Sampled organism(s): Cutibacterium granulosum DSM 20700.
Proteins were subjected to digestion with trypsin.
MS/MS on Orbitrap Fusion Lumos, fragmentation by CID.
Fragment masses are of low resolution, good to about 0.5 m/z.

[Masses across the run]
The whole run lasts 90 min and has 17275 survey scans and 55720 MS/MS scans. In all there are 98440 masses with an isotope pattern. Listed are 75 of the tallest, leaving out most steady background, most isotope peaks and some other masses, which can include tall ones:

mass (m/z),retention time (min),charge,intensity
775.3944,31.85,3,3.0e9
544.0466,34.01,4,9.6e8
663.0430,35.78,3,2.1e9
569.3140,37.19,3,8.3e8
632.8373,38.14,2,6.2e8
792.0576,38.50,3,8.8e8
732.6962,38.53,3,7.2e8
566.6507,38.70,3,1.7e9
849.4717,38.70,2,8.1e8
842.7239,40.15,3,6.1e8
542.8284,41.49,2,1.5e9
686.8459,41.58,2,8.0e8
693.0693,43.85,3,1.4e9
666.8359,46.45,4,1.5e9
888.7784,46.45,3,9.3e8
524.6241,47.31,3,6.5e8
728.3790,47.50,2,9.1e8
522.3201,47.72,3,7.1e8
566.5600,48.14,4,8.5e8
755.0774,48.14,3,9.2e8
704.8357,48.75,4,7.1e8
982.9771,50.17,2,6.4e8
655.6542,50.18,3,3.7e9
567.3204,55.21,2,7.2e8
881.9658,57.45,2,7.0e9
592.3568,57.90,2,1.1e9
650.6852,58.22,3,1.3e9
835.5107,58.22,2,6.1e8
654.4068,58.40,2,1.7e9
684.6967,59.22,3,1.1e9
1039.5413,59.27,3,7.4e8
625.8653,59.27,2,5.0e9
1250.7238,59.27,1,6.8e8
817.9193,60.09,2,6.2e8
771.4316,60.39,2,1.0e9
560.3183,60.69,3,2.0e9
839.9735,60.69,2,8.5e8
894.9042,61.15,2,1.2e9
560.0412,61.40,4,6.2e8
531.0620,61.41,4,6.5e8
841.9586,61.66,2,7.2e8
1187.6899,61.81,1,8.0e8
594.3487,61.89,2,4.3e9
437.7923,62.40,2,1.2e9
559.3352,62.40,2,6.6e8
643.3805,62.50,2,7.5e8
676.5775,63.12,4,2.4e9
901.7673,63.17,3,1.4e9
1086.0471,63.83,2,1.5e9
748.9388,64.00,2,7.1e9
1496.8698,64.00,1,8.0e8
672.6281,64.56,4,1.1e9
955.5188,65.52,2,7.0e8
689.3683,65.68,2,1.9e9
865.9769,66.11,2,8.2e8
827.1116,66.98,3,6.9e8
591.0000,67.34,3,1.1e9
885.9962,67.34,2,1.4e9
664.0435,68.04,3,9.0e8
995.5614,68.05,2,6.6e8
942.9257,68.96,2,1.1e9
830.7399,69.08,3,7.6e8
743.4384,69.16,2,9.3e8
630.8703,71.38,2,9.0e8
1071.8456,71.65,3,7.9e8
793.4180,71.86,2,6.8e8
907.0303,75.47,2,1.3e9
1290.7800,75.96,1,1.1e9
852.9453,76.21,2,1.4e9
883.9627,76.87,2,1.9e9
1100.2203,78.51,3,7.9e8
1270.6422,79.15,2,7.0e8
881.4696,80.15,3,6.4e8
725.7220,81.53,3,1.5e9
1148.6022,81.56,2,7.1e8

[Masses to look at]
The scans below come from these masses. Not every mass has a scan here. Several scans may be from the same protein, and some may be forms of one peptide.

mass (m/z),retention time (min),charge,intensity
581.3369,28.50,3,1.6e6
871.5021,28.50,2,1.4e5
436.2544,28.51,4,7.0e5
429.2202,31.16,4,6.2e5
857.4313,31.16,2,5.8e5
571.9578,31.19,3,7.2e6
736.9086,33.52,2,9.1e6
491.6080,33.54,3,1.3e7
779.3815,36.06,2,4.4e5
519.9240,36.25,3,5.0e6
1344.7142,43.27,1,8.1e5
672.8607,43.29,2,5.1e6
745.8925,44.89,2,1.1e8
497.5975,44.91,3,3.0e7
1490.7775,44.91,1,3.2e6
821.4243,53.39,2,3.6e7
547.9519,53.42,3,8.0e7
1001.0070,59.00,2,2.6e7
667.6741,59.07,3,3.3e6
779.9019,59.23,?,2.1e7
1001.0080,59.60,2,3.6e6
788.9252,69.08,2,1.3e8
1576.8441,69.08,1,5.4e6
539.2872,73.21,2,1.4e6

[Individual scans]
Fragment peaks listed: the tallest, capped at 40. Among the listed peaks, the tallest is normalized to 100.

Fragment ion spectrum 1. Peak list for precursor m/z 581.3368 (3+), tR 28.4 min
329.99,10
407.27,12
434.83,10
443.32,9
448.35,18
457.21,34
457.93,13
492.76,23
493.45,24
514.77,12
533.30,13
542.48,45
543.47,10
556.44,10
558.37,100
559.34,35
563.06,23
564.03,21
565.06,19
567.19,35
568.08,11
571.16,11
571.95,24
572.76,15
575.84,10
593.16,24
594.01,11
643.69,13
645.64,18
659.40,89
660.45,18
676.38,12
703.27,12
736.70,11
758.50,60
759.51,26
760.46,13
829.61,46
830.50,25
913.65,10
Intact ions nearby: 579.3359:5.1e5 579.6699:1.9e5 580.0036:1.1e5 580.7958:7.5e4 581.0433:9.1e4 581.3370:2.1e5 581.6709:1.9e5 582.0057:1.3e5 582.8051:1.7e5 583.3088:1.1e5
Peak labels:
| m/z | ion |
|---|---|
| 558.37 | y5 |
| 659.40 | y6 |
| 758.50 | y7 |
| 829.61 | y8 |
| 913.65 | b8 |
| 457.21 | b8²⁺ |
| 492.76 | b9²⁺ |
| 542.48 | b10²⁺ |
| 593.16 | b11²⁺ |
| 559.34 | y5 M+1 |
| 660.45 | y6 M+1 |
| 759.51 | y7 M+1 |
| 830.50 | y8 M+1 |
Best hit: IRKGEDTIAVTGNVLR
Reliability: very likely

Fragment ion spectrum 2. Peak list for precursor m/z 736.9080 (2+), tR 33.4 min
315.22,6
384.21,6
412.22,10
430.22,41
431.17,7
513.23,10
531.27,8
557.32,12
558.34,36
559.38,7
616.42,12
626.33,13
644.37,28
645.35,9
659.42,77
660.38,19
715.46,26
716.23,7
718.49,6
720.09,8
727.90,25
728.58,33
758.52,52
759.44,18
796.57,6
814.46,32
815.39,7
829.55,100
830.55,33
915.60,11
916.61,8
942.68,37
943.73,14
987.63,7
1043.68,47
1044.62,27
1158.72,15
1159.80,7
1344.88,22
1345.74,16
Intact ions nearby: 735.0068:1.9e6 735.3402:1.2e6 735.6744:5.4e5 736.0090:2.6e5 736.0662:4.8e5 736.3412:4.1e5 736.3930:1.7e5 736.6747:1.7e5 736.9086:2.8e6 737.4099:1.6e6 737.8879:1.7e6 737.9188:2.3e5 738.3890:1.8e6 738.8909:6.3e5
Against scan 1, the neutral mass is about 269.19 Da lighter. Shared peaks include scan 1's y5, y6, y7 and y8. Shifted by that mass: scan 1's b8 to 644.37 (b6 here).
Peak labels:
| m/z | ion |
|---|---|
| 558.34 | y5 |
| 659.42 | y6 |
| 758.52 | y7 |
| 829.55 | y8 |
| 942.68 | y9 |
| 1043.68 | y10 |
| 1158.72 | y11 |
| 1344.88 | y13 |
| 315.22 | b3 |
| 430.22 | b4 |
| 531.27 | b5 |
| 644.37 | b6 |
| 715.46 | b7 |
| 814.46 | b8 |
| 915.60 | b9 |
| 412.22 | b4-H2O |
| 513.23 | b5-H2O |
| 626.33 | b6-H2O |
| 796.57 | b8-H2O |
| 616.42 | a6 |
| 727.90 | precursor-H2O²⁺ |
| 431.17 | b4 M+1 |
| 559.38 | y5 M+1 |
| 645.35 | b6 M+1 |
| 660.38 | y6 M+1 |
| 759.44 | y7 M+1 |
| 815.39 | b8 M+1 |
| 830.55 | y8 M+1 |
| 916.61 | b9 M+1 |
| 943.73 | y9 M+1 |
| 1044.62 | y10 M+1 |
| 1159.80 | y11 M+1 |
| 1345.74 | y13 M+1 |
Best hit: KGEDTIAVTGNVLR
Reliability: near certain

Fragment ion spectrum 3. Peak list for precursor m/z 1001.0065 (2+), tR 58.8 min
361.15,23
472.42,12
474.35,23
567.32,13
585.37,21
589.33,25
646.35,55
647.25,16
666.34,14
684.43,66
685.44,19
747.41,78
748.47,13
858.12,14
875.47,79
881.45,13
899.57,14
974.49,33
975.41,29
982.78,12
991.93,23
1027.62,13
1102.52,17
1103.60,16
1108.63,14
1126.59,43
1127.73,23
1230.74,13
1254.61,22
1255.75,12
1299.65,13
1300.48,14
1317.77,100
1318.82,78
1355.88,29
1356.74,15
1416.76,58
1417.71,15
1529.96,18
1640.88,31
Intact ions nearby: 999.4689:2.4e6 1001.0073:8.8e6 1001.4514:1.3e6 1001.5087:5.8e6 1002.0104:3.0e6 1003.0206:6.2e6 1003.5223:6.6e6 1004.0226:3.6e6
Peak labels:
| m/z | ion |
|---|---|
| 361.15 | y2 |
| 474.35 | y3 |
| 589.33 | y4 |
| 646.35 | y5 |
| 747.41 | y6 |
| 875.47 | y7 |
| 974.49 | y8 |
| 1102.52 | y9 |
| 1230.74 | y10 |
| 1317.77 | y11 |
| 1416.76 | y12 |
| 1529.96 | y13 |
| 472.42 | b5 |
| 585.37 | b6 |
| 684.43 | b7 |
| 899.57 | b9 |
| 1027.62 | b10 |
| 1126.59 | b11 |
| 1254.61 | b12 |
| 1640.88 | b16 |
| 1299.65 | y11-H2O |
| 567.32 | b6-H2O |
| 666.34 | b7-H2O |
| 881.45 | b9-H2O |
| 1108.63 | b11-H2O |
| 991.93 | precursor-H2O²⁺ |
| 647.25 | y5 M+1 |
| 685.44 | b7 M+1 |
| 748.47 | y6 M+1 |
| 1127.73 | b11 M+1 |
| 1255.75 | b12 M+1 |
| 1318.82 | y11 M+1 |
| 1417.71 | y12 M+1 |
Best hit: AGDEVLVSQQVQTGDIWR
Reliability: near certain

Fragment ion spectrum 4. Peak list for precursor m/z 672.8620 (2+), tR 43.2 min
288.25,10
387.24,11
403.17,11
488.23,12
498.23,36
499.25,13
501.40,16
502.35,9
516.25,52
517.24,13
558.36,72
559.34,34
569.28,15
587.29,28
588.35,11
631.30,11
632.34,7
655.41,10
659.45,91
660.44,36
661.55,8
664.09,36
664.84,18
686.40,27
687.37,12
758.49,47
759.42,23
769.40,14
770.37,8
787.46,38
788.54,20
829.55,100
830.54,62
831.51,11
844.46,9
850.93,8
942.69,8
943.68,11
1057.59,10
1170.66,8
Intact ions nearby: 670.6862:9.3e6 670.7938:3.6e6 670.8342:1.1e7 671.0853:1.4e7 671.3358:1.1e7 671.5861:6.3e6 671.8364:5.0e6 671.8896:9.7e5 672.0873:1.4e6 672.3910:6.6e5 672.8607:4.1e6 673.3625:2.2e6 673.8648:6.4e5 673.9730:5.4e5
Relative to scan 2, the neutral mass is about 128.09 Da lighter. Shared peaks include scan 2's y5, y6, y7, y8 and y9. Moved by the same mass: that scan's b5 to 403.17 (b4 here), b6 to 516.25 (b5 here), b7 to 587.29 (b6 here), b8 to 686.40 (b7 here), b9 to 787.46 (b8 here).
Peak labels:
| m/z | ion |
|---|---|
| 288.25 | y2 |
| 387.24 | y3 |
| 501.40 | y4 |
| 558.36 | y5 |
| 659.45 | y6 |
| 758.49 | y7 |
| 829.55 | y8 |
| 942.69 | y9 |
| 403.17 | b4 |
| 516.25 | b5 |
| 587.29 | b6 |
| 686.40 | b7 |
| 787.46 | b8 |
| 844.46 | b9 |
| 1057.59 | b11 |
| 1170.66 | b12 |
| 498.23 | b5-H2O |
| 569.28 | b6-H2O |
| 769.40 | b8-H2O |
| 488.23 | a5 |
| 664.09 | precursor-H2O²⁺ |
| 499.25 | b5-H2O M+1 |
| 517.24 | b5 M+1 |
| 559.34 | y5 M+1 |
| 588.35 | b6 M+1 |
| 660.44 | y6 M+1 |
| 687.37 | b7 M+1 |
| 759.42 | y7 M+1 |
| 770.37 | b8-H2O M+1 |
| 788.54 | b8 M+1 |
| 830.54 | y8 M+1 |
Best hit: GEDTIAVTGNVLR
Reliability: near certain

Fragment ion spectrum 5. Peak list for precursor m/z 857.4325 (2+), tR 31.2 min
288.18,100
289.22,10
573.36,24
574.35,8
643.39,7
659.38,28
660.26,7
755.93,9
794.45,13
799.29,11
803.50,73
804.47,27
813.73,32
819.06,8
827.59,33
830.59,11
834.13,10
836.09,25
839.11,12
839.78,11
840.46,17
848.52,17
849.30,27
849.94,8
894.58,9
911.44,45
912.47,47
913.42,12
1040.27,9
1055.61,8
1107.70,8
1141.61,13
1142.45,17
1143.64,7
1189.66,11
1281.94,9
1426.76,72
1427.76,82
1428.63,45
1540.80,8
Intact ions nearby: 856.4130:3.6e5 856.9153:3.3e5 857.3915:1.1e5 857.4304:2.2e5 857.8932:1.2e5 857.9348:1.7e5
Peak labels:
| m/z | ion |
|---|---|
| 288.18 | y2 |
| 573.36 | y5 |
| 803.50 | y7 |
| 1055.61 | y9 |
| 659.38 | b5 |
| 911.44 | b7 |
| 1141.61 | b9 |
| 1426.76 | b12 |
| 1540.80 | y13-NH3 |
| 848.52 | precursor-H2O²⁺ |
| 574.35 | y5 M+1 |
| 660.26 | b5 M+1 |
| 804.47 | y7 M+1 |
Best hit: RYLPEHDTEGLDLR
Reliability: very likely

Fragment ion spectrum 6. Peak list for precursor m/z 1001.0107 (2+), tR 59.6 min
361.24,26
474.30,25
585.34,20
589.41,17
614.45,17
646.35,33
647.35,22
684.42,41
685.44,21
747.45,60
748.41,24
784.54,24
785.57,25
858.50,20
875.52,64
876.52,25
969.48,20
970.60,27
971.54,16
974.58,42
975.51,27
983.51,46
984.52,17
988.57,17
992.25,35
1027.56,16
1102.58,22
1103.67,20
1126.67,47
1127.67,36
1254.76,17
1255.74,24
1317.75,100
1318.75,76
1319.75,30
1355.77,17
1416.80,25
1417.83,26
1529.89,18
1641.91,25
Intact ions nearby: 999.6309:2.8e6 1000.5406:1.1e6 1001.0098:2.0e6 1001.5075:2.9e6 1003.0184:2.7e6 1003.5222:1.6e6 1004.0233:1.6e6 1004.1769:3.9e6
The same precursor as scan 3. The peaks in common include scan 3's y5, y6, y7, y8, y9, y11, y12 and y13.
Peak labels:
| m/z | ion |
|---|---|
| 361.24 | y2 |
| 474.30 | y3 |
| 589.41 | y4 |
| 646.35 | y5 |
| 747.45 | y6 |
| 875.52 | y7 |
| 974.58 | y8 |
| 1102.58 | y9 |
| 1317.75 | y11 |
| 1416.80 | y12 |
| 1529.89 | y13 |
| 585.34 | b6 |
| 684.42 | b7 |
| 1027.56 | b10 |
| 1126.67 | b11 |
| 1254.76 | b12 |
| 1355.77 | b13 |
| 858.50 | y7-NH3 |
| 992.25 | precursor-H2O²⁺ |
| 685.44 | b7 M+1 |
| 748.41 | y6 M+1 |
| 876.52 | y7 M+1 |
| 975.51 | y8 M+1 |
| 1127.67 | b11 M+1 |
| 1318.75 | y11 M+1 |
| 1417.83 | y12 M+1 |
Best hit: AGDEVLVSQQVQTGDIWR
Reliability: near certain

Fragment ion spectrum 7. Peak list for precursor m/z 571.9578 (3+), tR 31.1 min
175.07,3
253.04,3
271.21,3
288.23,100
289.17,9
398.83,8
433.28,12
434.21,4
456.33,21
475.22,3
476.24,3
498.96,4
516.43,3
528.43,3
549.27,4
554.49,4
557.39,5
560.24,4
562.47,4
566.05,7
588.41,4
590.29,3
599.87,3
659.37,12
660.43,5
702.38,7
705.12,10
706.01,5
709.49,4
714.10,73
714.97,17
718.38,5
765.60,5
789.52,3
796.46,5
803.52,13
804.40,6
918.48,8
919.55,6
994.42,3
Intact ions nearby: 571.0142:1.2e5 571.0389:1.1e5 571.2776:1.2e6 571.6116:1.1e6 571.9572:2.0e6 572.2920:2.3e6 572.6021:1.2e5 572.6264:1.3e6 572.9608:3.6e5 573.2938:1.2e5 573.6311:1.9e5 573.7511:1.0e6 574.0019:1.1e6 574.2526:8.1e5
Same neutral mass as scan 5, at another charge and at about the same time. Shared peaks include that scan's b5, y2 and y7.
Peak labels:
| m/z | ion |
|---|---|
| 175.07 | y1 |
| 288.23 | y2 |
| 516.43 | y4 |
| 702.38 | y6 |
| 803.52 | y7 |
| 918.48 | y8 |
| 528.43 | y9²⁺ |
| 433.28 | b3 |
| 659.37 | b5 |
| 796.46 | b6 |
| 398.83 | b6²⁺ |
| 456.33 | b7²⁺ |
| 599.87 | b10²⁺ |
| 714.10 | b12²⁺ |
| 271.21 | y2-NH3 |
| 705.12 | b12-H2O²⁺ |
| 434.21 | b3 M+1 |
| 660.43 | b5 M+1 |
| 804.40 | y7 M+1 |
| 919.55 | y8 M+1 |
Best hit: RYLPEHDTEGLDLR
Reliability: near certain

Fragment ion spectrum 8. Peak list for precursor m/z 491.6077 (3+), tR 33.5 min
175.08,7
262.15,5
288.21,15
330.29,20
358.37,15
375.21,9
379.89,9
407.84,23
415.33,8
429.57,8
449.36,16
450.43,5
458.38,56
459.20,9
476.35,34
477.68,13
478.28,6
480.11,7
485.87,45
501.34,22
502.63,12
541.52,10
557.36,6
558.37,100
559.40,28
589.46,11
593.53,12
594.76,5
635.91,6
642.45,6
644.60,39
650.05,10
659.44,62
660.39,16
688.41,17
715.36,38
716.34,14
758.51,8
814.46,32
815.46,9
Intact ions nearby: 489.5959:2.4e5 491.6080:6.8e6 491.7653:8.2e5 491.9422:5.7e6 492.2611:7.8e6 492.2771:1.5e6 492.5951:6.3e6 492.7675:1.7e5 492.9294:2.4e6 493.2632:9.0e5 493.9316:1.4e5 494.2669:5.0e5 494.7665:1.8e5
Same neutral mass as scan 2, in a different charge state and at about the same time. Shared peaks include that scan's b7, b8, y5, y6 and y7.
Peak labels:
| m/z | ion |
|---|---|
| 175.08 | y1 |
| 288.21 | y2 |
| 501.34 | y4 |
| 558.37 | y5 |
| 659.44 | y6 |
| 330.29 | y6²⁺ |
| 758.51 | y7 |
| 379.89 | y7²⁺ |
| 415.33 | y8²⁺ |
| 644.60 | y12²⁺ |
| 715.36 | b7 |
| 358.37 | b7²⁺ |
| 814.46 | b8 |
| 407.84 | b8²⁺ |
| 458.38 | b9²⁺ |
| 593.53 | b12²⁺ |
| 650.05 | b13²⁺ |
| 642.45 | y6-NH3 |
| 449.36 | b9-H2O²⁺ |
| 485.87 | precursor-H2O³⁺ |
| 559.40 | y5 M+1 |
| 660.39 | y6 M+1 |
| 716.34 | b7 M+1 |
| 815.46 | b8 M+1 |
Best hit: KGEDTIAVTGNVLR
Reliability: near certain

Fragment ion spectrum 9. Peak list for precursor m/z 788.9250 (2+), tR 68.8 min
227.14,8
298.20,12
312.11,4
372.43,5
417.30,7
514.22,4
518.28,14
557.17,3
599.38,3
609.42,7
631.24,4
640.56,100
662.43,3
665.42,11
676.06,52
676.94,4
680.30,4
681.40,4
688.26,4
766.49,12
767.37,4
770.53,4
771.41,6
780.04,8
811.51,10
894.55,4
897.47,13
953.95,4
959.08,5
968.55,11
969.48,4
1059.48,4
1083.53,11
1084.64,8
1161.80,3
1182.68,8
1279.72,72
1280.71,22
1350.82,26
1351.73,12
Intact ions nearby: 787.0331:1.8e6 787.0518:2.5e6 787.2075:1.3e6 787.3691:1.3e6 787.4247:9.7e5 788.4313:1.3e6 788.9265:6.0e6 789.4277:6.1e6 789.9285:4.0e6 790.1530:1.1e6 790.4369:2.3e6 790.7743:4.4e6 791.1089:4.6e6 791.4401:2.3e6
Peak labels:
| m/z | ion |
|---|---|
| 417.30 | y3 |
| 518.28 | y4 |
| 665.42 | y5 |
| 766.49 | y6 |
| 897.47 | y7 |
| 968.55 | y8 |
| 1083.53 | y9 |
| 1182.68 | y10 |
| 1279.72 | y11 |
| 640.56 | y11²⁺ |
| 1350.82 | y12 |
| 676.06 | y12²⁺ |
| 227.14 | b2 |
| 298.20 | b3 |
| 609.42 | b6 |
| 680.30 | b7 |
| 811.51 | b8 |
| 1059.48 | b10 |
| 662.43 | b7-H2O |
| 894.55 | b9-H2O |
| 780.04 | precursor-H2O²⁺ |
| 767.37 | y6 M+1 |
| 969.48 | y8 M+1 |
| 1084.64 | y9 M+1 |
| 1280.71 | y11 M+1 |
| 1351.73 | y12 M+1 |
Best hit: ILAPVDAMTFTLER
Reliability: near certain

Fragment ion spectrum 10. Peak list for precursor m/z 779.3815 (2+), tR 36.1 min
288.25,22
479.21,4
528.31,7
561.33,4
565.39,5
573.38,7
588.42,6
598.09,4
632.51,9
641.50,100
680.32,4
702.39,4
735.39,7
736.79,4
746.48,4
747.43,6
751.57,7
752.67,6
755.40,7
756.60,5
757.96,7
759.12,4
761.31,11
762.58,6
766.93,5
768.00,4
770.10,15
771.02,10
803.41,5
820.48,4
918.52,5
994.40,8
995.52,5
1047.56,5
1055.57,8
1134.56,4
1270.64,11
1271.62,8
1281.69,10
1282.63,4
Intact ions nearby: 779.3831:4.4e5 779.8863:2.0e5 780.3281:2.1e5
Against scan 5, this peptide measures about 156.10 Da lighter. The peaks in common include scan 5's y2, y5, y7 and y9. Shifted by that mass: that scan's b7 to 755.40 (b6 here), b12 to 1270.64 (b11 here).
Peak labels:
| m/z | ion |
|---|---|
| 288.25 | y2 |
| 573.38 | y5 |
| 702.39 | y6 |
| 803.41 | y7 |
| 918.52 | y8 |
| 1055.57 | y9 |
| 528.31 | y9²⁺ |
| 1281.69 | y11 |
| 641.50 | y11²⁺ |
| 755.40 | b6 |
| 1270.64 | b11 |
| 632.51 | y11-H2O²⁺ |
| 770.10 | precursor-H2O²⁺ |
| 1271.62 | b11 M+1 |
| 1282.63 | y11 M+1 |
Best hit: YLPEHDTEGLDLR
Reliability: near certain

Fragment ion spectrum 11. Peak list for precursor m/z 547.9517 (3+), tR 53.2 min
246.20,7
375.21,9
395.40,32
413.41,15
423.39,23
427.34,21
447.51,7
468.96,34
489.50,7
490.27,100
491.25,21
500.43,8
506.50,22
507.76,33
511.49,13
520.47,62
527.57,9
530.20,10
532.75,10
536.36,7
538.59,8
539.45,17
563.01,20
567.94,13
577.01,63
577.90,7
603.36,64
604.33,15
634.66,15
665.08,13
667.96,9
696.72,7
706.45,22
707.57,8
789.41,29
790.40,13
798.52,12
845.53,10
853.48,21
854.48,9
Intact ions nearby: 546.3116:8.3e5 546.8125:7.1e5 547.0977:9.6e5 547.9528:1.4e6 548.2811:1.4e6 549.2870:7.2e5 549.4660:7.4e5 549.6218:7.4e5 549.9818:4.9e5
Peak labels:
| m/z | ion |
|---|---|
| 246.20 | y2 |
| 375.21 | y3 |
| 490.27 | y4 |
| 603.36 | y5 |
| 789.41 | y6 |
| 395.40 | y6²⁺ |
| 468.96 | y7²⁺ |
| 536.36 | b5 |
| 706.45 | b7 |
| 853.48 | b8 |
| 427.34 | b8²⁺ |
| 520.47 | b9²⁺ |
| 577.01 | b10²⁺ |
| 634.66 | b11²⁺ |
| 511.49 | b9-H2O²⁺ |
| 567.94 | b10-H2O²⁺ |
| 491.25 | y4 M+1 |
| 604.33 | y5 M+1 |
| 707.57 | b7 M+1 |
| 790.40 | y6 M+1 |
| 854.48 | b8 M+1 |
Best hit: LSHTPAVFWLDEAR
Reliability: near certain

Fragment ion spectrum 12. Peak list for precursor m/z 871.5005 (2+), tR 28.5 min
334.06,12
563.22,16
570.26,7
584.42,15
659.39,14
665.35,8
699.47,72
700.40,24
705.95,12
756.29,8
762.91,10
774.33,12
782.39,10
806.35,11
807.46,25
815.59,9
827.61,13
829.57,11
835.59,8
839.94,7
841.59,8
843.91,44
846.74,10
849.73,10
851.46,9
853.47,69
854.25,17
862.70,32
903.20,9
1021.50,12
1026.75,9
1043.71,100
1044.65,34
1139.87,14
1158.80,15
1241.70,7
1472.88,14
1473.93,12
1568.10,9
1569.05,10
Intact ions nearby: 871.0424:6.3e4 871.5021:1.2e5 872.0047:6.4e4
Compared with scan 2, the neutral mass is about 269.18 Da heavier. Recurring here: that scan's y6, y8, y10 and y11. Moved by the same mass: scan 2's b3 to 584.42 (b5 here), b4 to 699.47 (b6 here).
Peak labels:
| m/z | ion |
|---|---|
| 659.39 | y6 |
| 829.57 | y8 |
| 1043.71 | y10 |
| 1158.80 | y11 |
| 1472.88 | y14 |
| 584.42 | b5 |
| 699.47 | b6 |
| 1241.70 | b12 |
| 1568.10 | b15 |
| 1026.75 | y10-NH3 |
| 782.39 | b7-H2O |
| 862.70 | precursor-H2O²⁺ |
| 700.40 | b6 M+1 |
| 1044.65 | y10 M+1 |
| 1473.93 | y14 M+1 |
| 1569.05 | b15 M+1 |
Best hit: IRKGEDTIAVTGNVLR
Reliability: very likely

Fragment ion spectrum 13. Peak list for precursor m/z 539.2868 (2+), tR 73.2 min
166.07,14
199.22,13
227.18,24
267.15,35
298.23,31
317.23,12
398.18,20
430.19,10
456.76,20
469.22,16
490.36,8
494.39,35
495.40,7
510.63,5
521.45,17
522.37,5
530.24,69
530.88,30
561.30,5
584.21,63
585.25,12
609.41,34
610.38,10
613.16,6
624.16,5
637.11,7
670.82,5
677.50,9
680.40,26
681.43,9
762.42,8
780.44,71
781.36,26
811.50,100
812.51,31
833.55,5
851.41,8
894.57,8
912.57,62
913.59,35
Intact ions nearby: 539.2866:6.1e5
Relative to scan 9, the neutral mass is about 499.28 Da lighter. Shared peaks include that scan's b2, b3, b6, b7 and b8. Shifted by that mass: scan 9's y5 to 166.07 (y1 here), y6 to 267.15 (y2 here), y7 to 398.18 (y3 here), y8 to 469.22 (y4 here), y9 to 584.21 (y5 here).
Peak labels:
| m/z | ion |
|---|---|
| 166.07 | y1 |
| 267.15 | y2 |
| 398.18 | y3 |
| 469.22 | y4 |
| 584.21 | y5 |
| 780.44 | y7 |
| 851.41 | y8 |
| 227.18 | b2 |
| 298.23 | b3 |
| 494.39 | b5 |
| 609.41 | b6 |
| 680.40 | b7 |
| 811.50 | b8 |
| 912.57 | b9 |
| 762.42 | y7-H2O |
| 833.55 | y8-H2O |
| 894.57 | b9-H2O |
| 199.22 | a2 |
| 530.24 | precursor-H2O²⁺ |
| 495.40 | b5 M+1 |
| 585.25 | y5 M+1 |
| 610.38 | b6 M+1 |
| 681.43 | b7 M+1 |
| 781.36 | y7 M+1 |
| 812.51 | b8 M+1 |
| 913.59 | b9 M+1 |
Best hit: ILAPVDAMTF
Reliability: near certain

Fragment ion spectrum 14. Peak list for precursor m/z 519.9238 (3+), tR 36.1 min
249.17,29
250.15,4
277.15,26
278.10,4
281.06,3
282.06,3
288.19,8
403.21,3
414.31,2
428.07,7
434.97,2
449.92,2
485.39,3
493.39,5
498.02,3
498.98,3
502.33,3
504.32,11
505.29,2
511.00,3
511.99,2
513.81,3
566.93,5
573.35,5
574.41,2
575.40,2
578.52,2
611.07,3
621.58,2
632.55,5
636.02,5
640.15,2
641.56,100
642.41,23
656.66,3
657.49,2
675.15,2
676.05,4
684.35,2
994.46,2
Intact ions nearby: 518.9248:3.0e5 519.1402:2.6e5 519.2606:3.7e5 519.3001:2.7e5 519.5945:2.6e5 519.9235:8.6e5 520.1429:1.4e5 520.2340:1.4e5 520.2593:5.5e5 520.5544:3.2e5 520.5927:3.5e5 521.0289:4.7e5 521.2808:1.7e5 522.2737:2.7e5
Same neutral mass as scan 10, in a different charge state and at about the same time. Recurring here: that scan's y2, y5 and y11²⁺.
Peak labels:
| m/z | ion |
|---|---|
| 288.19 | y2 |
| 403.21 | y3 |
| 573.35 | y5 |
| 641.56 | y11²⁺ |
| 277.15 | b2 |
| 493.39 | b8²⁺ |
| 578.52 | b10²⁺ |
| 636.02 | b11²⁺ |
| 249.17 | a2 |
| 574.41 | y5 M+1 |
Best hit: YLPEHDTEGLDLR
Reliability: very likely

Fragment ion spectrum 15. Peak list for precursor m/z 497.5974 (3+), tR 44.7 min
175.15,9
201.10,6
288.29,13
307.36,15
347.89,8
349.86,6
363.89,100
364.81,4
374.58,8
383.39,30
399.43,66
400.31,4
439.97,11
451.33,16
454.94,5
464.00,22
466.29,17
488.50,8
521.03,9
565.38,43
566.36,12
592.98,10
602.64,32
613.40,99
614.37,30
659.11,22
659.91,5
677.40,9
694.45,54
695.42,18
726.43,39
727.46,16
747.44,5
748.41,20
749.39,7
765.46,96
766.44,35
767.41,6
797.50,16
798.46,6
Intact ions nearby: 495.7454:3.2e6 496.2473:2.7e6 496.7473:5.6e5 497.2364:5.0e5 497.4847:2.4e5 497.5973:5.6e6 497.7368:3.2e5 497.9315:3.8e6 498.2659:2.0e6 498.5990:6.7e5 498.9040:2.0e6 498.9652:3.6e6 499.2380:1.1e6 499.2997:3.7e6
Peak labels:
| m/z | ion |
|---|---|
| 175.15 | y1 |
| 288.29 | y2 |
| 451.33 | y3 |
| 565.38 | y4 |
| 694.45 | y5 |
| 347.89 | y5²⁺ |
| 765.46 | y6 |
| 383.39 | y6²⁺ |
| 439.97 | y7²⁺ |
| 466.29 | b4 |
| 613.40 | b5 |
| 307.36 | b5²⁺ |
| 726.43 | b6 |
| 363.89 | b6²⁺ |
| 797.50 | b7 |
| 399.43 | b7²⁺ |
| 464.00 | b8²⁺ |
| 521.03 | b9²⁺ |
| 602.64 | b10²⁺ |
| 659.11 | b11²⁺ |
| 747.44 | y6-H2O |
| 748.41 | y6-NH3 |
| 454.94 | b8-H2O²⁺ |
| 677.40 | y11²⁺ or y5-NH3 |
| 566.36 | y4 M+1 |
| 614.37 | b5 M+1 |
| 695.42 | y5 M+1 |
| 727.46 | b6 M+1 |
| 749.39 | y6-NH3 M+1 |
| 766.44 | y6 M+1 |
| 798.46 | b7 M+1 |
Best hit: HVTQFLAENYLR
Reliability: near certain

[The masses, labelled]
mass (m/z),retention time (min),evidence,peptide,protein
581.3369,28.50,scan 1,IRKGEDTIAVTGNVLR,Isocitrate dehydrogenase [NADP] (U1EUH2)
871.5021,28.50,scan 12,IRKGEDTIAVTGNVLR,Isocitrate dehydrogenase [NADP] (U1EUH2)
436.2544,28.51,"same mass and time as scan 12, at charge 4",IRKGEDTIAVTGNVLR,Isocitrate dehydrogenase [NADP] (U1EUH2)
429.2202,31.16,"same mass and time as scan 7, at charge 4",RYLPEHDTEGLDLR,Isocitrate dehydrogenase [NADP] (U1EUH2)
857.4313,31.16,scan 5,RYLPEHDTEGLDLR,Isocitrate dehydrogenase [NADP] (U1EUH2)
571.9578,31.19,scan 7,RYLPEHDTEGLDLR,Isocitrate dehydrogenase [NADP] (U1EUH2)
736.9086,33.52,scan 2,KGEDTIAVTGNVLR,Isocitrate dehydrogenase [NADP] (U1EUH2)
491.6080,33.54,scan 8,KGEDTIAVTGNVLR,Isocitrate dehydrogenase [NADP] (U1EUH2)
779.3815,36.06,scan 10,YLPEHDTEGLDLR,Isocitrate dehydrogenase [NADP] (U1EUH2)
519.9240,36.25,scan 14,YLPEHDTEGLDLR,Isocitrate dehydrogenase [NADP] (U1EUH2)
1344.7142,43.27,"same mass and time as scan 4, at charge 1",GEDTIAVTGNVLR,Isocitrate dehydrogenase [NADP] (U1EUH2)
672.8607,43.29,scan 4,GEDTIAVTGNVLR,Isocitrate dehydrogenase [NADP] (U1EUH2)
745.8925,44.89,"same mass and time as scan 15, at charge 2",HVTQFLAENYLR,Isocitrate dehydrogenase [NADP] (U1EUH2)
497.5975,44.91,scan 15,HVTQFLAENYLR,Isocitrate dehydrogenase [NADP] (U1EUH2)
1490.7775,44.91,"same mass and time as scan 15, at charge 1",HVTQFLAENYLR,Isocitrate dehydrogenase [NADP] (U1EUH2)
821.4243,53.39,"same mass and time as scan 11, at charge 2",LSHTPAVFWLDEAR,Isocitrate dehydrogenase [NADP] (U1EUH2)
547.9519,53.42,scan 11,LSHTPAVFWLDEAR,Isocitrate dehydrogenase [NADP] (U1EUH2)
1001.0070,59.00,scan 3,AGDEVLVSQQVQTGDIWR,Isocitrate dehydrogenase [NADP] (U1EUH2)
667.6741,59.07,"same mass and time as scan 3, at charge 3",AGDEVLVSQQVQTGDIWR,Isocitrate dehydrogenase [NADP] (U1EUH2)
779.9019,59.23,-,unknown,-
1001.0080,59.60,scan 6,AGDEVLVSQQVQTGDIWR,Isocitrate dehydrogenase [NADP] (U1EUH2)
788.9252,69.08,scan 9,ILAPVDAMTFTLER,Isocitrate dehydrogenase [NADP] (U1EUH2)
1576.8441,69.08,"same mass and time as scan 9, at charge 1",ILAPVDAMTFTLER,Isocitrate dehydrogenase [NADP] (U1EUH2)
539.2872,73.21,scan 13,ILAPVDAMTF,Isocitrate dehydrogenase [NADP] (U1EUH2)

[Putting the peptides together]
- Scans 1, 2, 3, 4, 5, 6, 7, 8, 9, 10, 11, 12, 13, 14 and 15: 10 peptides of Isocitrate dehydrogenase [NADP] (H641_08677, U1EUH2). These scans cover residues 436-453, 475-488, 500-543 and 585-596 of its 736 residues.